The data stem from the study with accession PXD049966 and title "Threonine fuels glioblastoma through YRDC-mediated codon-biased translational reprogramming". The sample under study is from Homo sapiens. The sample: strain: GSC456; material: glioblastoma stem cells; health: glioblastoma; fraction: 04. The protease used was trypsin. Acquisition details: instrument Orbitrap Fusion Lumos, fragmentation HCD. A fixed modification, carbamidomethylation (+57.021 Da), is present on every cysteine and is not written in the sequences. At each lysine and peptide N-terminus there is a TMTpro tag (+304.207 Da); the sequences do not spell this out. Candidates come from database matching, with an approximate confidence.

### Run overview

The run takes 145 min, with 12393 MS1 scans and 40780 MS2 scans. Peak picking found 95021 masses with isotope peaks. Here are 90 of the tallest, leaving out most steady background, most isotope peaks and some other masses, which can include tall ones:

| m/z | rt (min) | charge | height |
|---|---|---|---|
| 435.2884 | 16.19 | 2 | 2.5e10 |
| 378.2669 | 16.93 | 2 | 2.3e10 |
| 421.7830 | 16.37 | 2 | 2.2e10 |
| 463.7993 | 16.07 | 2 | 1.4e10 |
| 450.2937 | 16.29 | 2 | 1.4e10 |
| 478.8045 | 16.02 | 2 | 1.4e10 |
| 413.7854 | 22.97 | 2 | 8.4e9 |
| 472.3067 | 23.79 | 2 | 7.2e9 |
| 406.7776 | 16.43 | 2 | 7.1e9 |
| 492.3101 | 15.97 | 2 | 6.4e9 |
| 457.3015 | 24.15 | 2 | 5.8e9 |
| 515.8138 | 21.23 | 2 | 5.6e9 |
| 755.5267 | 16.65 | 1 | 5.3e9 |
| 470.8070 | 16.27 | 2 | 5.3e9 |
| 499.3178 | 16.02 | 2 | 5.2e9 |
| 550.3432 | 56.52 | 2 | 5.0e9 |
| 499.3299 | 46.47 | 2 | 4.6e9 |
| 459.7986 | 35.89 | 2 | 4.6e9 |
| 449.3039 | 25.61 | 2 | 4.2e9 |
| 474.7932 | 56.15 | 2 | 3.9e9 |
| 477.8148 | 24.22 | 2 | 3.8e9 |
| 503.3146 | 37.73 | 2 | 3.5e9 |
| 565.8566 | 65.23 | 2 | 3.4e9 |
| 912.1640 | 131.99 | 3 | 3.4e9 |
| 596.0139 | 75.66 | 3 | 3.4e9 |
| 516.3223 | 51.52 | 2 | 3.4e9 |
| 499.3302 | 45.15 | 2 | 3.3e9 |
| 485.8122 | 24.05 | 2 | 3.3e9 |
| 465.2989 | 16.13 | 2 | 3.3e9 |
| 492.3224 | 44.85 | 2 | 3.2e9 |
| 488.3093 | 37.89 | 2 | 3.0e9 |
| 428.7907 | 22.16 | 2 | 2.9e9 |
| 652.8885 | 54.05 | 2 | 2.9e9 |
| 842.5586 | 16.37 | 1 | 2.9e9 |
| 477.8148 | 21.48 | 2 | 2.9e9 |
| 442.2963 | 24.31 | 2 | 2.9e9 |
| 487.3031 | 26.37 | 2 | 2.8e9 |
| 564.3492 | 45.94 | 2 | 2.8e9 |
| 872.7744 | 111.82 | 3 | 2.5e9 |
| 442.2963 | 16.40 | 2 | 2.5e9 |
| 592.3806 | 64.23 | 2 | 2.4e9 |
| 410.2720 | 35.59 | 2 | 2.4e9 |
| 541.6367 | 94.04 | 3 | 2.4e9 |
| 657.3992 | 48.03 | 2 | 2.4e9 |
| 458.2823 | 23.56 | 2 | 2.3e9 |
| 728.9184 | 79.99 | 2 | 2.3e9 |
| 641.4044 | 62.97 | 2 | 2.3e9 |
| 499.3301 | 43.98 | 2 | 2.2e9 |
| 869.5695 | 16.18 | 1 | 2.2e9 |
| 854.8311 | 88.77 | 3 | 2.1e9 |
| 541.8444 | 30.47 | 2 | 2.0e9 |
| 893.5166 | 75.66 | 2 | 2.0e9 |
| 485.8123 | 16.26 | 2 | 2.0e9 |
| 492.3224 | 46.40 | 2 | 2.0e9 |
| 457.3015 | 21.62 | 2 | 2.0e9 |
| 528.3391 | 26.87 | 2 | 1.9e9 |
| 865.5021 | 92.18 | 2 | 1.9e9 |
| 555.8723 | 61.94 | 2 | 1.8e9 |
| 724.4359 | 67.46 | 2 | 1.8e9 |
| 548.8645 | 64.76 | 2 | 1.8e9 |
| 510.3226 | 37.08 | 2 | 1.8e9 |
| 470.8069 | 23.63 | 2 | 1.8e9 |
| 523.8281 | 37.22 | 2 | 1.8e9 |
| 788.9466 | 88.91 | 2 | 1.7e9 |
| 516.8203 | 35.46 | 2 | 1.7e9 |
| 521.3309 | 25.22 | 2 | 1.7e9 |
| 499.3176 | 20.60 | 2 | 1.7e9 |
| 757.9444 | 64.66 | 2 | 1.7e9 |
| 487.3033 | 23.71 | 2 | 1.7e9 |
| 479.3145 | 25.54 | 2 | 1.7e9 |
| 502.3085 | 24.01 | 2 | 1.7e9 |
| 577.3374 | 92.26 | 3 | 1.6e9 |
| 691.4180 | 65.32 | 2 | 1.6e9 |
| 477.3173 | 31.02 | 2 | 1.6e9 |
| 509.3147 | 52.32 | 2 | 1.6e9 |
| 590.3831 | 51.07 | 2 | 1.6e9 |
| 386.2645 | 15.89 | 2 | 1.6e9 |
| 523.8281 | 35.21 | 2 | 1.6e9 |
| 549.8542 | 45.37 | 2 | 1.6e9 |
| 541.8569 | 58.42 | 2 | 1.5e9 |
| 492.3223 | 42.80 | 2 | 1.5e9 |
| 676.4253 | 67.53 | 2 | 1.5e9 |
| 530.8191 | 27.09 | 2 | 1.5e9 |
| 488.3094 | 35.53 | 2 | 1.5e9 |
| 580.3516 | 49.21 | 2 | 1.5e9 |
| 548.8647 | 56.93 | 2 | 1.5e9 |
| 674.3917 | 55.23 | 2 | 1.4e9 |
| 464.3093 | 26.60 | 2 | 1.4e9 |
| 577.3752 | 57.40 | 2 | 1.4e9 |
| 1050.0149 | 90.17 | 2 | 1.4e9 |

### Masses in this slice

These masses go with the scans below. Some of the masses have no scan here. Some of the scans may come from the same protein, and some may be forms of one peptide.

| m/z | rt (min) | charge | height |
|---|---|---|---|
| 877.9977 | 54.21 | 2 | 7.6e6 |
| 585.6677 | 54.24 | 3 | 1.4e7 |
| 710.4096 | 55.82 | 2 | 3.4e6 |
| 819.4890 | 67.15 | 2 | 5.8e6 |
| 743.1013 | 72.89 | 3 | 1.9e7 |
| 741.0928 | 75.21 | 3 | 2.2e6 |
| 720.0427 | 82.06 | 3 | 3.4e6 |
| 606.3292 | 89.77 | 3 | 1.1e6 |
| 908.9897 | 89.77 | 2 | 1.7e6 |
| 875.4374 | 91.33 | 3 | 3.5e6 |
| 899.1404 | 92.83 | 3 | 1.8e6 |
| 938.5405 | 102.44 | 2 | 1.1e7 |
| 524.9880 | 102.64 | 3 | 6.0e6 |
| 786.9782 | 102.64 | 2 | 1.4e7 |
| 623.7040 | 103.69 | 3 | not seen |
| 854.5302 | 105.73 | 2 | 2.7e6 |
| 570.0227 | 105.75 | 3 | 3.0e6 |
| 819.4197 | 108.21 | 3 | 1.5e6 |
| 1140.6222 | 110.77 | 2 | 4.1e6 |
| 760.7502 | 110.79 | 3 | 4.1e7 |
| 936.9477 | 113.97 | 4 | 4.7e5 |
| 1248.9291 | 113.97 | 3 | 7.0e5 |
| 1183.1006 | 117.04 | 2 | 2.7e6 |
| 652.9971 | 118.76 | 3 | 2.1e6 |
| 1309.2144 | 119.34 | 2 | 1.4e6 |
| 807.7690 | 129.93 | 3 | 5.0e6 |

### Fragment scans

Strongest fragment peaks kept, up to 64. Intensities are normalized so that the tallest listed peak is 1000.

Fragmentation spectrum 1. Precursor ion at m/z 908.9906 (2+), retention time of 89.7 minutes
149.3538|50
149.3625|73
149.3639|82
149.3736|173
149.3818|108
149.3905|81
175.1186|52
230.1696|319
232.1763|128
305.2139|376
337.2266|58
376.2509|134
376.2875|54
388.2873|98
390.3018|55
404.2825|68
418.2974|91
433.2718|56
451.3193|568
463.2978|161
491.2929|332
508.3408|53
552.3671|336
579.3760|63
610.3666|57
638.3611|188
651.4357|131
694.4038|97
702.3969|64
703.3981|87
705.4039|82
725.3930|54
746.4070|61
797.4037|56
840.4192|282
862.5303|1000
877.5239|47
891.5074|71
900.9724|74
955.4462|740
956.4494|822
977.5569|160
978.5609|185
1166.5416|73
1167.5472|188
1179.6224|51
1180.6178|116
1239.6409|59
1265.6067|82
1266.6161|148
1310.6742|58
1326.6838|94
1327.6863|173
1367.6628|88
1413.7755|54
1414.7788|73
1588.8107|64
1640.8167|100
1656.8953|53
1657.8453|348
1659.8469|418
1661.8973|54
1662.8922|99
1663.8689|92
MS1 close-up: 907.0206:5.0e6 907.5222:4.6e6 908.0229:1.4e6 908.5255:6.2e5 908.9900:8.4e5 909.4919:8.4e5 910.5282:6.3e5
Peaks accounted for: 451.3193 is y1; 552.3671 is y2; 651.4357 is y3; 862.5303 is y5; 977.5569 is y6; 1179.6224 is y8; 1326.6838 is y9; 491.2929 is b1; 638.3611 is b2; 725.3930 is b3; 840.4192 is b4; 955.4462 is b5; 1166.5416 is b7; 1265.6067 is b8; 463.2978 is a1; 610.3666 is a2; 305.2139 is cleaved tag; 956.4494 is b5 iso1; 978.5609 is y6 iso1
Assignment: WFSDDPNVTK, probability 99%
From: Apoptosis-inducing factor 1, mitochondrial (AIFM1, O95831)

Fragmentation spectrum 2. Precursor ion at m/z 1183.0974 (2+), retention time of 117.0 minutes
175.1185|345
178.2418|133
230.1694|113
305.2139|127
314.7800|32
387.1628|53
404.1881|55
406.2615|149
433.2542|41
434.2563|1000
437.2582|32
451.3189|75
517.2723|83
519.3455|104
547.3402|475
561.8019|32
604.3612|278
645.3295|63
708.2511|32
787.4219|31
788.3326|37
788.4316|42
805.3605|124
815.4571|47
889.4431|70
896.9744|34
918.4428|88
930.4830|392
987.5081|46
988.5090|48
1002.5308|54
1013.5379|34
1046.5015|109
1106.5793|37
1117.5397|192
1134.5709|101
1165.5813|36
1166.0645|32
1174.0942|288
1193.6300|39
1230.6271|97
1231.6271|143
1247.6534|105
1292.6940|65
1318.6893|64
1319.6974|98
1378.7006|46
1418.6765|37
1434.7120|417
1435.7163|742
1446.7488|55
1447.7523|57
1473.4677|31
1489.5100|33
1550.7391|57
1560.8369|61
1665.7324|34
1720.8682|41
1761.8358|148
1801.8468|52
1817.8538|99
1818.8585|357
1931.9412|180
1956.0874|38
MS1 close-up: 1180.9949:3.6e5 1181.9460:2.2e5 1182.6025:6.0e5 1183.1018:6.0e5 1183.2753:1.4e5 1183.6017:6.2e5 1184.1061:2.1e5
Peaks accounted for: 175.1185 is y1; 404.1881 is y3; 517.2723 is y4; 645.3295 is y5; 805.3605 is y6; 918.4428 is y7; 1046.5015 is y8; 1117.5397 is y9; 1230.6271 is y10; 1434.7120 is y12; 1817.8538 is y16; 434.2563 is b1; 547.3402 is b2; 604.3612 is b3; 815.4571 is b5; 930.4830 is b6; 987.5081 is b7; 1134.5709 is b8; 1247.6534 is b9; 1318.6893 is b10; 1446.7488 is b11; 387.1628 is y3-NH3; 788.3326 is y6-NH3; 406.2615 is a1; 519.3455 is a2; 1106.5793 is a8; 1174.0942 is parent-NH3^2+; 305.2139 is cleaved tag; 988.5090 is b7 iso1; 1231.6271 is y10 iso1; 1319.6974 is b10 iso1; 1435.7163 is y12 iso1; 1447.7523 is b11 iso1; 1818.8585 is y16 iso1
Assignment: EIGPNDGFLAQLCQLNDR as its M+1 isotope, probability 85%
From: Dual specificity protein phosphatase 3 (DUSP3, P51452)

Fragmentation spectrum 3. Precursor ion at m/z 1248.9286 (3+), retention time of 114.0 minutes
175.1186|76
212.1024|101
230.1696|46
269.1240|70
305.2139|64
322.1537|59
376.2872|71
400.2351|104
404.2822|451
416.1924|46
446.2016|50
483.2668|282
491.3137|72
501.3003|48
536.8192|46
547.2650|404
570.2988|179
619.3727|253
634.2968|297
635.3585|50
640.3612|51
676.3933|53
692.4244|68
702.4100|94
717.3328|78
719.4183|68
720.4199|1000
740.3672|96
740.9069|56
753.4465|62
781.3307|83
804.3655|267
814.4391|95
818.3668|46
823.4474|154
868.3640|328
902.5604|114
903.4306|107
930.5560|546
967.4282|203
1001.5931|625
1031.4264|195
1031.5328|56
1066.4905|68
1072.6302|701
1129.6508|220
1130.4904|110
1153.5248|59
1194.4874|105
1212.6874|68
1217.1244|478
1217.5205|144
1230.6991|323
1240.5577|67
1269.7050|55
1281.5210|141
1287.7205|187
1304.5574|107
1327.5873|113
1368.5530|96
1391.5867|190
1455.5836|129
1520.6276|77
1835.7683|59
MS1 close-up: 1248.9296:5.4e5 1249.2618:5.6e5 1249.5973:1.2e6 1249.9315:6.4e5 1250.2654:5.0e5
Peaks accounted for: 175.1186 is y1; 322.1537 is y2; 547.2650 is y5; 634.2968 is y6; 781.3307 is y7; 868.3640 is y8; 1031.4264 is y9; 1194.4874 is y10; 1281.5210 is y11; 1368.5530 is y12; 1455.5836 is y13; 404.2822 is b1; 491.3137 is b2; 619.3727 is b3; 720.4199 is b4; 930.5560 is b6; 1001.5931 is b7; 1072.6302 is b8; 1129.6508 is b9; 1230.6991 is b10; 1287.7205 is b11; 483.2668 is y5-CH4SO; 570.2988 is y6-CH4SO; 717.3328 is y7-CH4SO; 804.3655 is y8-CH4SO; 967.4282 is y9-CH4SO; 1130.4904 is y10-CH4SO; 1217.5205 is y11-CH4SO; 1304.5574 is y12-CH4SO; 1391.5867 is y13-CH4SO; 1520.6276 is y14-CH4SO; 1835.7683 is y17-CH4SO; 702.4100 is b4-H2O; 1212.6874 is b10-H2O; 1269.7050 is b11-H2O; 376.2872 is a1; 692.4244 is a4; 902.5604 is a6; 212.1024 is internal-PN; 269.1240 is internal-GPN; 416.1924 is internal-GPNF; 446.2016 is internal-PNFS; 305.2139 is cleaved tag
Assignment: VSQTPIAAGTGPNFSLSDLESSSYYSM[Oxidation]SPGAM[Oxidation]R, probability 99%
From: Nuclear factor 1 A-type (NFIA, Q12857)

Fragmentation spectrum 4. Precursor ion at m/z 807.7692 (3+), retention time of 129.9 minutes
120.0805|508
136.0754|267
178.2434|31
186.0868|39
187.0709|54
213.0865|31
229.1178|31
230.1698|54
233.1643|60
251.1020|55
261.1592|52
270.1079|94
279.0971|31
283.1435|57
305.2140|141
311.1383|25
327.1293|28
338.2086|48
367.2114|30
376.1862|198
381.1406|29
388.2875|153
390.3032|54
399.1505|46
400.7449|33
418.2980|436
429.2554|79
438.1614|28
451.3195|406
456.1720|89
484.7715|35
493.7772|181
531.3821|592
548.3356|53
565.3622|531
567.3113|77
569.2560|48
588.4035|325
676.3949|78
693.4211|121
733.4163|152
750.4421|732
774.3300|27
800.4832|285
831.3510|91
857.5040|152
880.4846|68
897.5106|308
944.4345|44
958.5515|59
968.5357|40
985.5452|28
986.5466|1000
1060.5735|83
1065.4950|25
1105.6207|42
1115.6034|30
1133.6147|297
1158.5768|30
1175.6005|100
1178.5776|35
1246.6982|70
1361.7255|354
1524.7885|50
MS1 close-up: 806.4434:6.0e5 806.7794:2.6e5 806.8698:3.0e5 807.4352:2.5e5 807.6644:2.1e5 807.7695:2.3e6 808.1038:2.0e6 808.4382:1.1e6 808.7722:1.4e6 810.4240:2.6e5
Peaks accounted for: 451.3195 is y1; 565.3622 is y2; 693.4211 is y3; 750.4421 is y4; 897.5106 is y5; 1060.5735 is y6; 1175.6005 is y7; 418.2980 is b1; 531.3821 is b2; 588.4035 is b3; 800.4832 is b5; 857.5040 is b6; 986.5466 is b7; 1133.6147 is b8; 1246.6982 is b9; 1361.7255 is b10; 1524.7885 is b11; 548.3356 is y2-NH3; 676.3949 is y3-NH3; 733.4163 is y4-NH3; 367.2114 is y4-NH3^2+; 880.4846 is y5-NH3; 1158.5768 is y7-NH3; 968.5357 is b7-H2O; 1115.6034 is b8-H2O; 390.3032 is a1; 958.5515 is a7; 1105.6207 is a8; 186.0868 is internal-GQ; 187.0709 is internal-GE; 213.0865 is internal-PD; 229.1178 is internal-LD; 233.1643 is internal-FL-CO; 251.1020 is internal-DY-CO; 261.1592 is internal-FL; 270.1079 is internal-GPD; 279.0971 is internal-DY; 283.1435 is internal-YF-CO; 311.1383 is internal-YF; 327.1293 is internal-GPDG; 376.1862 is internal-FLD; 399.1505 is internal-PDGE; 120.0805 is immonium F; 136.0754 is immonium Y; 305.2140 is cleaved tag
Assignment: LIGPDGEFLDYFGQNK, probability 99%
From: Protein SCO1 homolog, mitochondrial (SCO1, O75880)

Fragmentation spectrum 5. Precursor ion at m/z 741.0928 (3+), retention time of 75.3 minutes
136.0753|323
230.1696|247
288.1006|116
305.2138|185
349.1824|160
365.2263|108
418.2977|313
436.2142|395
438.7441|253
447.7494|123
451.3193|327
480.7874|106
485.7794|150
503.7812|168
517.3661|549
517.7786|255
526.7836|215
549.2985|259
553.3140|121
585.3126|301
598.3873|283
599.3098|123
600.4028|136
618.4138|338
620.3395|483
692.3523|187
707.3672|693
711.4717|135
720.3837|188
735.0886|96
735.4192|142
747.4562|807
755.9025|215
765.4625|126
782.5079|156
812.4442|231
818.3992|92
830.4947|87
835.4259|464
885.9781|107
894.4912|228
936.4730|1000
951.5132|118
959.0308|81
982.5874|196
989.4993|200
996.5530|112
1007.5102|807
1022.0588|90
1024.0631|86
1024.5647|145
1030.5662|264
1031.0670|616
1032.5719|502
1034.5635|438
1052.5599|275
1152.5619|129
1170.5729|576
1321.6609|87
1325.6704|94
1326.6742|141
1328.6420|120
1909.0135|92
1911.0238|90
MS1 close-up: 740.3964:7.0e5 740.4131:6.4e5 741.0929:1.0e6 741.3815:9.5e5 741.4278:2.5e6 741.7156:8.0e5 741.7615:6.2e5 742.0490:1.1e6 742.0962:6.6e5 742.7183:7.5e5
Peaks accounted for: 451.3193 is y1; 598.3873 is y2; 711.4717 is y3; 782.5079 is y4; 982.5874 is y6; 765.4625 is y8^2+; 692.3523 is b4; 620.3395 is b6^2+; 720.3837 is b8^2+; 755.9025 is b9^2+; 812.4442 is b10^2+; 885.9781 is b11^2+; 735.0886 is parent-H2O^3+; 735.4192 is parent-NH3^3+; 305.2138 is cleaved tag
Assignment: NGTDKDAEALFK, probability 99%
From: Caspase-7 (CASP7, P55210)

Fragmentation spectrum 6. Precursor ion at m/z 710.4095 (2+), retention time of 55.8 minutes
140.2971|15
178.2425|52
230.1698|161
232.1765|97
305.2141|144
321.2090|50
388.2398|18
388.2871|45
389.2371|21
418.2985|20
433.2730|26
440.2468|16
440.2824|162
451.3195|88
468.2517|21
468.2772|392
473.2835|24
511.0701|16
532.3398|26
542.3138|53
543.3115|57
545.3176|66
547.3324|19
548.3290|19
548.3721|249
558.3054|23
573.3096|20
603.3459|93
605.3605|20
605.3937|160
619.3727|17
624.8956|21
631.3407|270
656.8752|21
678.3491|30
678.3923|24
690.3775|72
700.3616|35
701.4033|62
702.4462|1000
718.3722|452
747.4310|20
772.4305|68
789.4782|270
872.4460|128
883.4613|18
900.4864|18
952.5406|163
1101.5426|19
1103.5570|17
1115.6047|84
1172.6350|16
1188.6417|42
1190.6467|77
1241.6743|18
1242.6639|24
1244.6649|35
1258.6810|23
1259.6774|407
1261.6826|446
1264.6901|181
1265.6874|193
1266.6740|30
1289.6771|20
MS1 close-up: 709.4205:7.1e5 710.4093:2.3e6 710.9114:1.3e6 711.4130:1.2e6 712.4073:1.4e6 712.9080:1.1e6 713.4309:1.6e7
Peaks accounted for: 451.3195 is y1; 548.3721 is y2; 605.3937 is y3; 702.4462 is y4; 789.4782 is y5; 952.5406 is y6; 468.2772 is b1; 631.3407 is b2; 718.3722 is b3; 872.4460 is b5; 700.3616 is b3-H2O; 440.2824 is a1; 603.3459 is a2; 690.3775 is a3; 701.4033 is parent-H2O^2+; 305.2141 is cleaved tag
Assignment: YYSPGPK, probability 99%
From: Protein SCO1 homolog, mitochondrial (SCO1, O75880)

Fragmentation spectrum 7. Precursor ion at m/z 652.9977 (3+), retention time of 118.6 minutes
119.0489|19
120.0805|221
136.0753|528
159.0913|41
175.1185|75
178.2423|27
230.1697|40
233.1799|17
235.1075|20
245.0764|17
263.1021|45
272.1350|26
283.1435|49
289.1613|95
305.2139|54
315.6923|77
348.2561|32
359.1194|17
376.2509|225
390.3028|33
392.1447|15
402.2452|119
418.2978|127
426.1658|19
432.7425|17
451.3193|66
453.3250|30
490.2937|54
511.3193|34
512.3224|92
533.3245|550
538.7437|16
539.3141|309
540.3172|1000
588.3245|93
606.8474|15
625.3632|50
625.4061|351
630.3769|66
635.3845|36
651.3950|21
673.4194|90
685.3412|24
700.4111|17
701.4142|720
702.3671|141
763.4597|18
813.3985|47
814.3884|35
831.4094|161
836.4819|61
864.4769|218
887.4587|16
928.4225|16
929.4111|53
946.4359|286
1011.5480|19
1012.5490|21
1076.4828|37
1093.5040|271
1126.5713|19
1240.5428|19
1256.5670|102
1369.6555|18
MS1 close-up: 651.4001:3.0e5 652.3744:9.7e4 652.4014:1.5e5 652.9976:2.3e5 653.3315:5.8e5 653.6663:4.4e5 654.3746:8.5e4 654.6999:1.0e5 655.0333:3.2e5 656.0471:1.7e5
Peaks accounted for: 175.1185 is y1; 289.1613 is y2; 402.2452 is y3; 588.3245 is y4; 702.3671 is y5; 831.4094 is y6; 946.4359 is y7; 1093.5040 is y8; 1256.5670 is y9; 418.2978 is b1; 533.3245 is b2; 630.3769 is b3; 701.4142 is b4; 864.4769 is b5; 1011.5480 is b6; 1126.5713 is b7; 1369.6555 is b9; 272.1350 is y2-NH3; 685.3412 is y5-NH3; 813.3985 is y6-H2O; 814.3884 is y6-NH3; 928.4225 is y7-H2O; 929.4111 is y7-NH3; 1076.4828 is y8-NH3; 538.7437 is y8-NH3^2+; 390.3028 is a1; 673.4194 is a4; 836.4819 is a5; 235.1075 is internal-AY; 245.0764 is internal-DE; 263.1021 is internal-FD; 359.1194 is internal-DEN; 392.1447 is internal-FDE; 426.1658 is internal-YFD; 120.0805 is immonium F; 136.0753 is immonium Y; 159.0913 is immonium W; 305.2139 is cleaved tag; 1012.5490 is b6 iso1
Assignment: IDPAYFDENWLNR, probability 99%
From: Protein Hook homolog 3 (HOOK3, Q86VS8)

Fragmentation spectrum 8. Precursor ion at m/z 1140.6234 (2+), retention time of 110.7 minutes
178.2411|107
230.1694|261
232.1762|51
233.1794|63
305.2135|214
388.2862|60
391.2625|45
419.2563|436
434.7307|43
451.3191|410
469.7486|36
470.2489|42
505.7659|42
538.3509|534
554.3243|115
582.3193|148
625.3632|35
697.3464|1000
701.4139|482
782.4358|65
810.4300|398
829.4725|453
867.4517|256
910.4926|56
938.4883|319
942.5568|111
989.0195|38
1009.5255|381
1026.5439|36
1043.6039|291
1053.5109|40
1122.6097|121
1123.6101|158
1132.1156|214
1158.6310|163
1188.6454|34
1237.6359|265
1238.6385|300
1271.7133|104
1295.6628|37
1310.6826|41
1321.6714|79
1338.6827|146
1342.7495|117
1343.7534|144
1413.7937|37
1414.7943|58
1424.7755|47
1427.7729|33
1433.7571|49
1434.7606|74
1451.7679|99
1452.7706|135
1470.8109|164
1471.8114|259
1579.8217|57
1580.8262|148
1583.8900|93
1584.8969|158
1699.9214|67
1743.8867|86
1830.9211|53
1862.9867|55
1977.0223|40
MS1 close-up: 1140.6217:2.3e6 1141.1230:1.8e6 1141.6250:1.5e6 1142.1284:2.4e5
Peaks accounted for: 451.3191 is y1; 538.3509 is y2; 701.4139 is y3; 829.4725 is y4; 942.5568 is y5; 1043.6039 is y6; 1158.6310 is y7; 1271.7133 is y8; 1342.7495 is y9; 1413.7937 is y10; 1470.8109 is y11; 1583.8900 is y12; 419.2563 is b1; 582.3193 is b2; 697.3464 is b3; 810.4300 is b4; 867.4517 is b5; 938.4883 is b6; 1009.5255 is b7; 1122.6097 is b8; 1237.6359 is b9; 1338.6827 is b10; 1451.7679 is b11; 1579.8217 is b12; 1433.7571 is b11-H2O; 391.2625 is a1; 554.3243 is a2; 782.4358 is a4; 910.4926 is a6; 1310.6826 is a10; 1132.1156 is parent-NH3^2+; 305.2135 is cleaved tag; 1123.6101 is b8 iso1; 1238.6385 is b9 iso1; 1343.7534 is y9 iso1; 1414.7943 is y10 iso1; 1434.7606 is b11-H2O iso1; 1452.7706 is b11 iso1; 1471.8114 is y11 iso1; 1584.8969 is y12 iso1
Assignment: NYDIGAALDTIQYSK, probability 99%
From: Sequestosome-1 (SQSTM1, Q13501)

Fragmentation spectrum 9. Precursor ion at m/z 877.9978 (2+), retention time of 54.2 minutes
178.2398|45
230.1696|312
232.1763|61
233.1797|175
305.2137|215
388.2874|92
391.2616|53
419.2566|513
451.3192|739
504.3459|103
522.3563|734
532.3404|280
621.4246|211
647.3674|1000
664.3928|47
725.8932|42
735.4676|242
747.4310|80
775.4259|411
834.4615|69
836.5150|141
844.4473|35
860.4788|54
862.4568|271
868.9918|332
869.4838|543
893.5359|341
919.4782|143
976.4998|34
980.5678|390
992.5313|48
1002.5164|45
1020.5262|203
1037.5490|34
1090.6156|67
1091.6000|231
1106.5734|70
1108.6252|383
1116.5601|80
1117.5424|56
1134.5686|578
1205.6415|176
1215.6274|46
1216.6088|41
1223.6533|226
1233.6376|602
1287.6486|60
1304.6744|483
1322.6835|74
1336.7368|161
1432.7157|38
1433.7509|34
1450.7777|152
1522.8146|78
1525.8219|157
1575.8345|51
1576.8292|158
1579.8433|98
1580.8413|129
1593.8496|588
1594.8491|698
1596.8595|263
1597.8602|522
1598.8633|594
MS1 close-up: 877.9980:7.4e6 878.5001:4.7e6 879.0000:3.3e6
Peaks accounted for: 451.3192 is y1; 522.3563 is y2; 621.4246 is y3; 735.4676 is y4; 836.5150 is y5; 893.5359 is y6; 980.5678 is y7; 1108.6252 is y8; 1223.6533 is y9; 1336.7368 is y10; 419.2566 is b1; 532.3404 is b2; 647.3674 is b3; 775.4259 is b4; 862.4568 is b5; 919.4782 is b6; 1020.5262 is b7; 1134.5686 is b8; 1233.6376 is b9; 1304.6744 is b10; 1090.6156 is y8-H2O; 1091.6000 is y8-NH3; 1205.6415 is y9-H2O; 844.4473 is b5-H2O; 1002.5164 is b7-H2O; 1116.5601 is b8-H2O; 1117.5424 is b8-NH3; 1215.6274 is b9-H2O; 1216.6088 is b9-NH3; 1287.6486 is b10-NH3; 391.2616 is a1; 504.3459 is a2; 747.4310 is a4; 834.4615 is a5; 992.5313 is a7; 1106.5734 is a8; 868.9918 is parent-H2O^2+; 869.4838 is parent-NH3^2+; 305.2137 is cleaved tag
Assignment: NLDQSGTNVAK, probability 99%
From: Apolipoprotein L2 (APOL2, Q9BQE5)

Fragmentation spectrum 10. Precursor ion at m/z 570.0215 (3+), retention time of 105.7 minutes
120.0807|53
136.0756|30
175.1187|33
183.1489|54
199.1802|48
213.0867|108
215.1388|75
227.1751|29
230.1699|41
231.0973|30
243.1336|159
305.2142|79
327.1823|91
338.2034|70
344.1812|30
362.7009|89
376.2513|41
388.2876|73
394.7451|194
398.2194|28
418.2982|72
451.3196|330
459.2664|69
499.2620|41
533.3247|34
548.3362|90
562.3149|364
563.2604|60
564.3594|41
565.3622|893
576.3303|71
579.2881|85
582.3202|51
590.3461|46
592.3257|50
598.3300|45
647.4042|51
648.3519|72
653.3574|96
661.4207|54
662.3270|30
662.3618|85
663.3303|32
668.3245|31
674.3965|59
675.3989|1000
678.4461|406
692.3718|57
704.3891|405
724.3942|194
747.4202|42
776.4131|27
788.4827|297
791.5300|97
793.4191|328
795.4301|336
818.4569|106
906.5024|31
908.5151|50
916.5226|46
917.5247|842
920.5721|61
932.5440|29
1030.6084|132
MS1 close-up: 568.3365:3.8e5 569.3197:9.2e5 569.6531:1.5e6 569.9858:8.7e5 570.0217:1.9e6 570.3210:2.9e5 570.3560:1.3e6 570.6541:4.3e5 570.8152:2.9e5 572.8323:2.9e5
Peaks accounted for: 451.3196 is y1; 565.3622 is y2; 678.4461 is y3; 791.5300 is y4; 920.5721 is y5; 376.2513 is b1; 562.3149 is b3; 675.3989 is b4; 788.4827 is b5; 917.5247 is b6; 1030.6084 is b7; 548.3362 is y2-NH3; 661.4207 is y3-NH3; 647.4042 is a4; 199.1802 is internal-II-CO; 215.1388 is internal-EI-CO; 227.1751 is internal-II; 243.1336 is internal-EI; 305.2142 is cleaved tag
Assignment: AGEIIEIINK, probability 99%
From: Nucleoside diphosphate kinase homolog 7 (NME7, Q9Y5B8)

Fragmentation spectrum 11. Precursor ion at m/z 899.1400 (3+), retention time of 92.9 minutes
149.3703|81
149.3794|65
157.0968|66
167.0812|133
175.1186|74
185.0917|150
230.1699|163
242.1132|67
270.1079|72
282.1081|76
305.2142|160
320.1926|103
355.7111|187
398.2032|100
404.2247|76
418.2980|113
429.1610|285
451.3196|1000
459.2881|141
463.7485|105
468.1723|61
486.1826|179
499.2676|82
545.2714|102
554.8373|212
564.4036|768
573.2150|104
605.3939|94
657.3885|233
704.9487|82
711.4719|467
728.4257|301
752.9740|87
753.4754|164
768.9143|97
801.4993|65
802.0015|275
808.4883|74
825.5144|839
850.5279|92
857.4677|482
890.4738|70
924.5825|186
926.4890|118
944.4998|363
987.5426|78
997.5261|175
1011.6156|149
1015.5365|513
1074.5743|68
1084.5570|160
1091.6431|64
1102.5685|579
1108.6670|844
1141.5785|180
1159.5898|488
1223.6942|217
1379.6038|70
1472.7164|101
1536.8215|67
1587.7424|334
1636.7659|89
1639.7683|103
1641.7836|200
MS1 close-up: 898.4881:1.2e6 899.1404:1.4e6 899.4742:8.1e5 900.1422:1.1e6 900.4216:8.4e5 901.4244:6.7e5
Peaks accounted for: 451.3196 is y1; 564.4036 is y2; 711.4719 is y3; 825.5144 is y4; 924.5825 is y5; 1011.6156 is y6; 1108.6670 is y7; 554.8373 is y7^2+; 1223.6942 is y8; 1536.8215 is y11; 768.9143 is y11^2+; 459.2881 is b2; 657.3885 is b4; 728.4257 is b5; 857.4677 is b6; 944.4998 is b7; 1015.5365 is b8; 1102.5685 is b9; 1159.5898 is b10; 1472.7164 is b13; 1587.7424 is b14; 808.4883 is y4-NH3; 1091.6431 is y7-NH3; 926.4890 is b7-H2O; 997.5261 is b8-H2O; 1084.5570 is b9-H2O; 1141.5785 is b10-H2O; 987.5426 is a8; 1074.5743 is a9; 157.0968 is internal-PS-CO; 167.0812 is internal-PS-H2O; 185.0917 is internal-PS; 242.1132 is internal-SGP; 398.2032 is internal-PSVN; 429.1610 is internal-PSED; 545.2714 is internal-PSVNF; 305.2142 is cleaved tag
Assignment: PGPTAESASGPSEDPSVNFLK, probability 99%
From: Sequestosome-1 (SQSTM1, Q13501)

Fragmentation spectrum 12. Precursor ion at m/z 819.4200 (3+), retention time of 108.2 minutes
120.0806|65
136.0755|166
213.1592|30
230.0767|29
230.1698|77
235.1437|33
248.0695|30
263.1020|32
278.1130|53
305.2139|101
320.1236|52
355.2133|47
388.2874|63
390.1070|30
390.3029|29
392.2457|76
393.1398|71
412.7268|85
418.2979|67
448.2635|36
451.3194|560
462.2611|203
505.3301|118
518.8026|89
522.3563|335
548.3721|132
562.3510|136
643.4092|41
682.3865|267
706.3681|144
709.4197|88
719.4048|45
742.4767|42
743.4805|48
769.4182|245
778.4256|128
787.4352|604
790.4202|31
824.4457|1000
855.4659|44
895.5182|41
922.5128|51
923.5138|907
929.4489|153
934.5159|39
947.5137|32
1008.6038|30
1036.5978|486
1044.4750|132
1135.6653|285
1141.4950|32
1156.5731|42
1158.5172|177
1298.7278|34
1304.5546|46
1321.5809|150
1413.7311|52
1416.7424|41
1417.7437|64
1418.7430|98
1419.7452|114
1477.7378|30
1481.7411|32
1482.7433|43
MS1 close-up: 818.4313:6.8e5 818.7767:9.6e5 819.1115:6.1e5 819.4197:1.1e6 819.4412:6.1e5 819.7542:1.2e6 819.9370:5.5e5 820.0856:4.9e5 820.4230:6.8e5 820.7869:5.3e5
Peaks accounted for: 451.3194 is y1; 522.3563 is y2; 682.3865 is y3; 769.4182 is y4; 929.4489 is y5; 1044.4750 is y6; 1158.5172 is y7; 1321.5809 is y8; 392.2457 is b1; 505.3301 is b2; 562.3510 is b3; 709.4197 is b4; 824.4457 is b5; 923.5138 is b6; 1036.5978 is b7; 1135.6653 is b8; 1298.7278 is b9; 1141.4950 is y7-NH3; 1304.5546 is y8-NH3; 895.5182 is a6; 1008.6038 is a7; 213.1592 is internal-VI; 230.0767 is internal-ND; 248.0695 is internal-CS; 263.1020 is internal-FD; 278.1130 is internal-YN; 320.1236 is internal-GFD; 390.1070 is internal-NDC; 393.1398 is internal-YND; 120.0806 is immonium F; 136.0755 is immonium Y; 305.2139 is cleaved tag
Assignment: SLGFDVIVYNDCSCAK, probability 99%
From: Caspase-7 (CASP7, P55210)

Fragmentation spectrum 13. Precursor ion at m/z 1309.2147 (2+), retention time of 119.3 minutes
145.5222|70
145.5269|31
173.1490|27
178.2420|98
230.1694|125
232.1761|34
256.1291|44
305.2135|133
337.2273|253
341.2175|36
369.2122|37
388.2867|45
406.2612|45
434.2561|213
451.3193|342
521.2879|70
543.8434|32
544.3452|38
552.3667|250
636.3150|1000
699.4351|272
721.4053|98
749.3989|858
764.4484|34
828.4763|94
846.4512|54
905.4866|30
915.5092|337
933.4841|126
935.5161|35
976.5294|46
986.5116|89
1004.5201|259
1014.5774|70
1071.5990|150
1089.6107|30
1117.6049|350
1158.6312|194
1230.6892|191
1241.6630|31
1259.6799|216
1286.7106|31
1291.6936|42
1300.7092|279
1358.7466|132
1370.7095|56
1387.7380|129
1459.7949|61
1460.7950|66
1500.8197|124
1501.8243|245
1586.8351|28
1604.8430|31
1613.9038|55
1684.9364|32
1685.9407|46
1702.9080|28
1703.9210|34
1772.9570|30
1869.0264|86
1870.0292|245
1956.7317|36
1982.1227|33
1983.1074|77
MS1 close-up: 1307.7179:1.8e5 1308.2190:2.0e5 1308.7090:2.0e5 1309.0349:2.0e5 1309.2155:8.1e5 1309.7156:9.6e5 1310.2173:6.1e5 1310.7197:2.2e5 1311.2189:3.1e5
Peaks accounted for: 451.3193 is y1; 552.3667 is y2; 699.4351 is y3; 828.4763 is y4; 915.5092 is y5; 1014.5774 is y6; 1071.5990 is y7; 1158.6312 is y8; 1259.6799 is y9; 1387.7380 is y10; 1500.8197 is y11; 1613.9038 is y12; 1684.9364 is y13; 1869.0264 is y15; 1982.1227 is y16; 434.2561 is b1; 521.2879 is b2; 636.3150 is b3; 749.3989 is b4; 846.4512 is b5; 933.4841 is b6; 1004.5201 is b7; 1117.6049 is b8; 1230.6892 is b9; 1358.7466 is b10; 1459.7949 is b11; 1702.9080 is b14; 1241.6630 is y9-H2O; 1370.7095 is y10-NH3; 986.5116 is b7-H2O; 406.2612 is a1; 721.4053 is a4; 905.4866 is a6; 976.5294 is a7; 1089.6107 is a8; 1300.7092 is parent-NH3^2+; 256.1291 is internal-PSA; 369.2122 is internal-LPSA; 305.2135 is cleaved tag; 1460.7950 is b11 iso1; 1685.9407 is y13 iso1; 1703.9210 is b14 iso1
Assignment: ESDLPSAILQTSGVSEFTK, probability 99%
From: Cell division cycle 5-like protein (CDC5L, Q99459)

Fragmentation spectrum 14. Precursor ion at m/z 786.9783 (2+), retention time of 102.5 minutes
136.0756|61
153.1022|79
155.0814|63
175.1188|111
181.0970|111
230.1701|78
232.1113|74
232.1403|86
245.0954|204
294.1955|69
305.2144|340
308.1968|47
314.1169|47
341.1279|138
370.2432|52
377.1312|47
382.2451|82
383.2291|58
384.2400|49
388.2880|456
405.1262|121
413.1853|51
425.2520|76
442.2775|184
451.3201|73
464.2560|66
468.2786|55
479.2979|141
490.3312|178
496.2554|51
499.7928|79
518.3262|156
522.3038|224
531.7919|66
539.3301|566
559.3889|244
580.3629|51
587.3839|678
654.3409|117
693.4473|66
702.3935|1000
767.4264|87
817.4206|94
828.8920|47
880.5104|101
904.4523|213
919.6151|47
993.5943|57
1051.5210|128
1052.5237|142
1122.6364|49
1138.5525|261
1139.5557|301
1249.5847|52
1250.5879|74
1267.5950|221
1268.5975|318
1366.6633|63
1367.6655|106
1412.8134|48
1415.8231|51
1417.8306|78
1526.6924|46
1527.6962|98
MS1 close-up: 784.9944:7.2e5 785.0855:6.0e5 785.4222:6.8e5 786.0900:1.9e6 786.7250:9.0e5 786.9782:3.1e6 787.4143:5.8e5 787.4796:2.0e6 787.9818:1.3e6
Peaks accounted for: 451.3201 is y1; 580.3629 is y2; 693.4473 is y3; 919.6151 is y5; 468.2786 is b1; 654.3409 is b3; 767.4264 is b4; 880.5104 is b5; 993.5943 is b6; 1122.6364 is b7; 136.0756 is immonium Y; 305.2144 is cleaved tag
Assignment: YADLLLEK, probability 90%
From: Cell division cycle 5-like protein (CDC5L, Q99459)

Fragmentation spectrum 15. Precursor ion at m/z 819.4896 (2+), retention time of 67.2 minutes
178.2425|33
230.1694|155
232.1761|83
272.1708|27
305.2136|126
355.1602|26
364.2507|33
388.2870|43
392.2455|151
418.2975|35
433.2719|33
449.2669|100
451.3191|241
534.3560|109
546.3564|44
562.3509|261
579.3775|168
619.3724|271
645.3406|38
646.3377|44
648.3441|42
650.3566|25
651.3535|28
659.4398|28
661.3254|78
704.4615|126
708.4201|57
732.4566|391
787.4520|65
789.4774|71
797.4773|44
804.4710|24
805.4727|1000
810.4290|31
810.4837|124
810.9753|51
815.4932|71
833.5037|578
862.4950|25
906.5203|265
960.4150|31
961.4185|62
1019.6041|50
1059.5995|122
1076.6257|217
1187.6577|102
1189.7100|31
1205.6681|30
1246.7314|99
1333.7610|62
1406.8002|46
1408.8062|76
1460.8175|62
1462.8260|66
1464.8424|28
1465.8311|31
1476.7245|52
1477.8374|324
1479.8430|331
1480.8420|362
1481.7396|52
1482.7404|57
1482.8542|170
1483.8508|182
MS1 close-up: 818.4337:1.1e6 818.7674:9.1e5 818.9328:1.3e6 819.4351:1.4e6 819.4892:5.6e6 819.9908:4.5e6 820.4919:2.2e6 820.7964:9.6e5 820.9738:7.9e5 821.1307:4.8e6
Peaks accounted for: 451.3191 is y1; 579.3775 is y2; 708.4201 is y3; 805.4727 is y4; 906.5203 is y5; 1019.6041 is y6; 1076.6257 is y7; 1189.7100 is y8; 1246.7314 is y9; 392.2455 is b1; 449.2669 is b2; 562.3509 is b3; 619.3724 is b4; 732.4566 is b5; 833.5037 is b6; 1059.5995 is b8; 1187.6577 is b9; 815.4932 is b6-H2O; 364.2507 is a1; 534.3560 is a3; 704.4615 is a5; 810.4837 is parent-H2O^2+; 810.9753 is parent-NH3^2+; 355.1602 is internal-PEQ; 305.2136 is cleaved tag
Assignment: SGLGLTPEQK, probability 99%
From: Apoptosis-inducing factor 1, mitochondrial (AIFM1, O95831)

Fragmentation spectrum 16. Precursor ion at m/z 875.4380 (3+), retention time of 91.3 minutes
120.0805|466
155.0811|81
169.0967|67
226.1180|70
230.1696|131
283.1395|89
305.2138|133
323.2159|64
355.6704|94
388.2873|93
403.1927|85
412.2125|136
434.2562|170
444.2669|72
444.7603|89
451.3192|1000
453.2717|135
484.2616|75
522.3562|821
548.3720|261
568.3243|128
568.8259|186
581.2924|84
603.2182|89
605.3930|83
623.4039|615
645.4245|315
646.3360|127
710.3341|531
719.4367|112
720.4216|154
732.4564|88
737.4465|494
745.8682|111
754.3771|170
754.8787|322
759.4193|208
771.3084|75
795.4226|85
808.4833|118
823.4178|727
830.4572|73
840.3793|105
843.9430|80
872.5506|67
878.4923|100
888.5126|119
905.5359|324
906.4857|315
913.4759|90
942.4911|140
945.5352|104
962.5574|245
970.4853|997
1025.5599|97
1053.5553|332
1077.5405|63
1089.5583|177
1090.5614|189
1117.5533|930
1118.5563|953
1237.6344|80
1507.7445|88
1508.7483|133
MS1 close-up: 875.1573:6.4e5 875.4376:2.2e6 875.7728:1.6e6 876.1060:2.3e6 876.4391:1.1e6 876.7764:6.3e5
Peaks accounted for: 451.3192 is y1; 522.3562 is y2; 623.4039 is y3; 737.4465 is y4; 808.4833 is y5; 905.5359 is y6; 453.2717 is y6^2+; 962.5574 is y7; 1507.7445 is y13; 754.3771 is y13^2+; 434.2562 is b1; 581.2924 is b2; 710.3341 is b3; 823.4178 is b4; 970.4853 is b5; 1117.5533 is b6; 605.3930 is y3-H2O; 719.4367 is y4-H2O; 720.4216 is y4-NH3; 888.5126 is y6-NH3; 444.2669 is y6-H2O^2+; 444.7603 is y6-NH3^2+; 945.5352 is y7-NH3; 745.8682 is y13-NH3^2+; 646.3360 is b3-CH4SO; 759.4193 is b4-CH4SO; 906.4857 is b5-CH4SO; 1053.5553 is b6-CH4SO; 1237.6344 is b8-CH4SO; 795.4226 is a4; 942.4911 is a5; 1089.5583 is a6; 155.0811 is internal-GP; 169.0967 is internal-PA; 226.1180 is internal-GPA; 283.1395 is internal-PAN; 120.0805 is immonium F; 305.2138 is cleaved tag; 1090.5614 is a6 iso1; 1118.5563 is b6 iso1; 1508.7483 is y13 iso1
Assignment: EM[Oxidation]ELFFPSSGGCGPANTAK, probability 99%
From: Nucleoside diphosphate kinase homolog 7 (NME7, Q9Y5B8)

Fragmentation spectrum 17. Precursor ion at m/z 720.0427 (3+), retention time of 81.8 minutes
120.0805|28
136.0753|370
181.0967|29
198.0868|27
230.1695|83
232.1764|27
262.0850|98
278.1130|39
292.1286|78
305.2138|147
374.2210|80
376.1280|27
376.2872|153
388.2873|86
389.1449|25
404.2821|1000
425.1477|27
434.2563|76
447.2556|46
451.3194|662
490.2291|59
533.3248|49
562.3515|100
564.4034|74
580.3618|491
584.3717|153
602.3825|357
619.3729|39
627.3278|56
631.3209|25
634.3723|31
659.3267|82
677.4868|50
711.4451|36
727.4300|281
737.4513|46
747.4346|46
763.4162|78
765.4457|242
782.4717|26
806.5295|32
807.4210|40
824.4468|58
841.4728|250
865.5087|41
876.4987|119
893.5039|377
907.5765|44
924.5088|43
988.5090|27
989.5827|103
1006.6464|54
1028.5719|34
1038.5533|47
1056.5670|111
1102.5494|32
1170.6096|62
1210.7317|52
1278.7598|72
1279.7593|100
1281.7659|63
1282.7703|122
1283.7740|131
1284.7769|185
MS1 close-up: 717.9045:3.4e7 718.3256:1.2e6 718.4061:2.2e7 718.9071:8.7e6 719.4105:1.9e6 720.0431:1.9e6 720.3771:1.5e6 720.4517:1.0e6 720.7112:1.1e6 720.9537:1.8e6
Peaks accounted for: 451.3194 is y1; 580.3618 is y2; 727.4300 is y3; 841.4728 is y4; 988.5090 is y5; 1102.5494 is y6; 404.2821 is b1; 602.3825 is b3; 765.4457 is b4; 893.5039 is b5; 1056.5670 is b6; 1170.6096 is b7; 562.3515 is y2-H2O; 824.4468 is y4-NH3; 924.5088 is y5-CH4SO; 584.3717 is b3-H2O; 747.4346 is b4-H2O; 1038.5533 is b6-H2O; 376.2872 is a1; 737.4513 is a4; 865.5087 is a5; 1028.5719 is a6; 262.0850 is internal-NM[Oxidation]; 278.1130 is internal-YN; 292.1286 is internal-YQ; 376.1280 is internal-NM[Oxidation]N; 425.1477 is internal-YNM[Oxidation]; 490.2291 is internal-PTYQ; 120.0805 is immonium F; 136.0753 is immonium Y; 305.2138 is cleaved tag
Assignment: VPTYQYNM[Oxidation]NFEK, probability 99%
From: Caspase-7 (CASP7, P55210)

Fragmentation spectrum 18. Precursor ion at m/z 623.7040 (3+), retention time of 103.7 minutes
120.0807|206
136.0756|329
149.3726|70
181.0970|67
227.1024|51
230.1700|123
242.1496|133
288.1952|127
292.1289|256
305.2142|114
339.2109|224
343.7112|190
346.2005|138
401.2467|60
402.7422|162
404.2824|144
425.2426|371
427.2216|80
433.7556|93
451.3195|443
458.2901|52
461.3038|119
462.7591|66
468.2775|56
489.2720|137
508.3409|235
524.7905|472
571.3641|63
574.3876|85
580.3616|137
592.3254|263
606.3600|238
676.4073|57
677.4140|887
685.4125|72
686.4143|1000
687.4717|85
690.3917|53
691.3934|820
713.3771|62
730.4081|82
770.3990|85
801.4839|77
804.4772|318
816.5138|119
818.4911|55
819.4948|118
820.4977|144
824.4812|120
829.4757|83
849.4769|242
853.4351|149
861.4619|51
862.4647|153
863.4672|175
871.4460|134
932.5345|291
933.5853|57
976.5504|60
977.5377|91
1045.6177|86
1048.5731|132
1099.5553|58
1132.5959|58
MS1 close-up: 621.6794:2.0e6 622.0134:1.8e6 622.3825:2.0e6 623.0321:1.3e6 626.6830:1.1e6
Peaks accounted for: 451.3195 is y1; 580.3616 is y2; 677.4140 is y3; 339.2109 is y3^2+; 824.4812 is y4; 592.3254 is b3; 691.3934 is b4; 804.4772 is b5; 932.5345 is b6; 1045.6177 is b7; 120.0807 is immonium F; 305.2142 is cleaved tag
Assignment: GTEVIQLFPEK, probability 99%
From: Apoptosis-inducing factor 1, mitochondrial (AIFM1, O95831)

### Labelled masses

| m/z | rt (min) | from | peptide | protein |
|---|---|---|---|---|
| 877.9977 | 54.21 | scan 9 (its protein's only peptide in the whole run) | NLDQSGTNVAK | APOL2 (rests on one peptide) |
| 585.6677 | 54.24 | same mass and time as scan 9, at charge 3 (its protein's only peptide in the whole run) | NLDQSGTNVAK | APOL2 (rests on one peptide) |
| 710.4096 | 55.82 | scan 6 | YYSPGPK | SCO1 |
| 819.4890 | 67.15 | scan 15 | SGLGLTPEQK | AIFM1 |
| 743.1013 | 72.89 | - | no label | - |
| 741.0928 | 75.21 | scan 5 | NGTDKDAEALFK | CASP7 |
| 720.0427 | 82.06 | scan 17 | VPTYQYNM[Oxidation]NFEK | CASP7 |
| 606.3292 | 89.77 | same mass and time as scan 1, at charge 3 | WFSDDPNVTK | AIFM1 |
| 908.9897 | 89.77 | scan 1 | WFSDDPNVTK | AIFM1 |
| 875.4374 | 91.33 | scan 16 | EM[Oxidation]ELFFPSSGGCGPANTAK | NME7 |
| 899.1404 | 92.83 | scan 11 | PGPTAESASGPSEDPSVNFLK | SQSTM1 |
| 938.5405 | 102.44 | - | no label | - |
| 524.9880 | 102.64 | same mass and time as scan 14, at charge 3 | YADLLLEK | CDC5L |
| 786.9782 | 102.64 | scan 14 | YADLLLEK | CDC5L |
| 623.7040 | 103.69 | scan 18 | GTEVIQLFPEK | AIFM1 |
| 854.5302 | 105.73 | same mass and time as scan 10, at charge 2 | AGEIIEIINK | NME7 |
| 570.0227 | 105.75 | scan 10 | AGEIIEIINK | NME7 |
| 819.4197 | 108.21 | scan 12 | SLGFDVIVYNDCSCAK | CASP7 |
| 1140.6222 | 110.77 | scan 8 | NYDIGAALDTIQYSK | SQSTM1 |
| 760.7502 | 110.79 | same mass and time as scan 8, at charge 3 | NYDIGAALDTIQYSK | SQSTM1 |
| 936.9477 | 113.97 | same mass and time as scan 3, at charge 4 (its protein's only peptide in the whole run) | VSQTPIAAGTGPNFSLSDLESSSYYSM[Oxidation]SPGAM[Oxidation]R | NFIA (rests on one peptide) |
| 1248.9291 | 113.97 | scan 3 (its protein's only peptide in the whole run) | VSQTPIAAGTGPNFSLSDLESSSYYSM[Oxidation]SPGAM[Oxidation]R | NFIA (rests on one peptide) |
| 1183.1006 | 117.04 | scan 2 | EIGPNDGFLAQLCQLNDR as its M+1 isotope | DUSP3 |
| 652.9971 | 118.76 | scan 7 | IDPAYFDENWLNR | HOOK3 |
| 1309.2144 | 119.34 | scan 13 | ESDLPSAILQTSGVSEFTK | CDC5L |
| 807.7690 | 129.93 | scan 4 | LIGPDGEFLDYFGQNK | SCO1 |

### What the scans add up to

- Scans 1, 15 and 18: 3 peptides of Apoptosis-inducing factor 1, mitochondrial (AIFM1, O95831). These scans cover residues 100-109, 180-189 and 327-337 of its 613 residues.
- Scans 4 and 6: 2 peptides of Protein SCO1 homolog, mitochondrial (SCO1, O75880). These scans cover residues 244-250 and 266-281 of its 301 residues.
- Scans 5, 12 and 17: 3 peptides of Caspase-7 (CASP7, P55210). These scans cover residues 55-66, 88-99 and 103-118 of its 303 residues.
- Scans 8 and 11: 2 peptides of Sequestosome-1 (SQSTM1, Q13501). These scans cover residues 218-238 and 421-435 of its 440 residues.
- Scans 10 and 16: 2 peptides of Nucleoside diphosphate kinase homolog 7 (NME7, Q9Y5B8). These scans cover residues 106-115 and 217-235 of its 376 residues.
- Scans 13 and 14: 2 peptides of Cell division cycle 5-like protein (CDC5L, Q99459). These scans cover residues 272-290 and 788-795 of its 802 residues.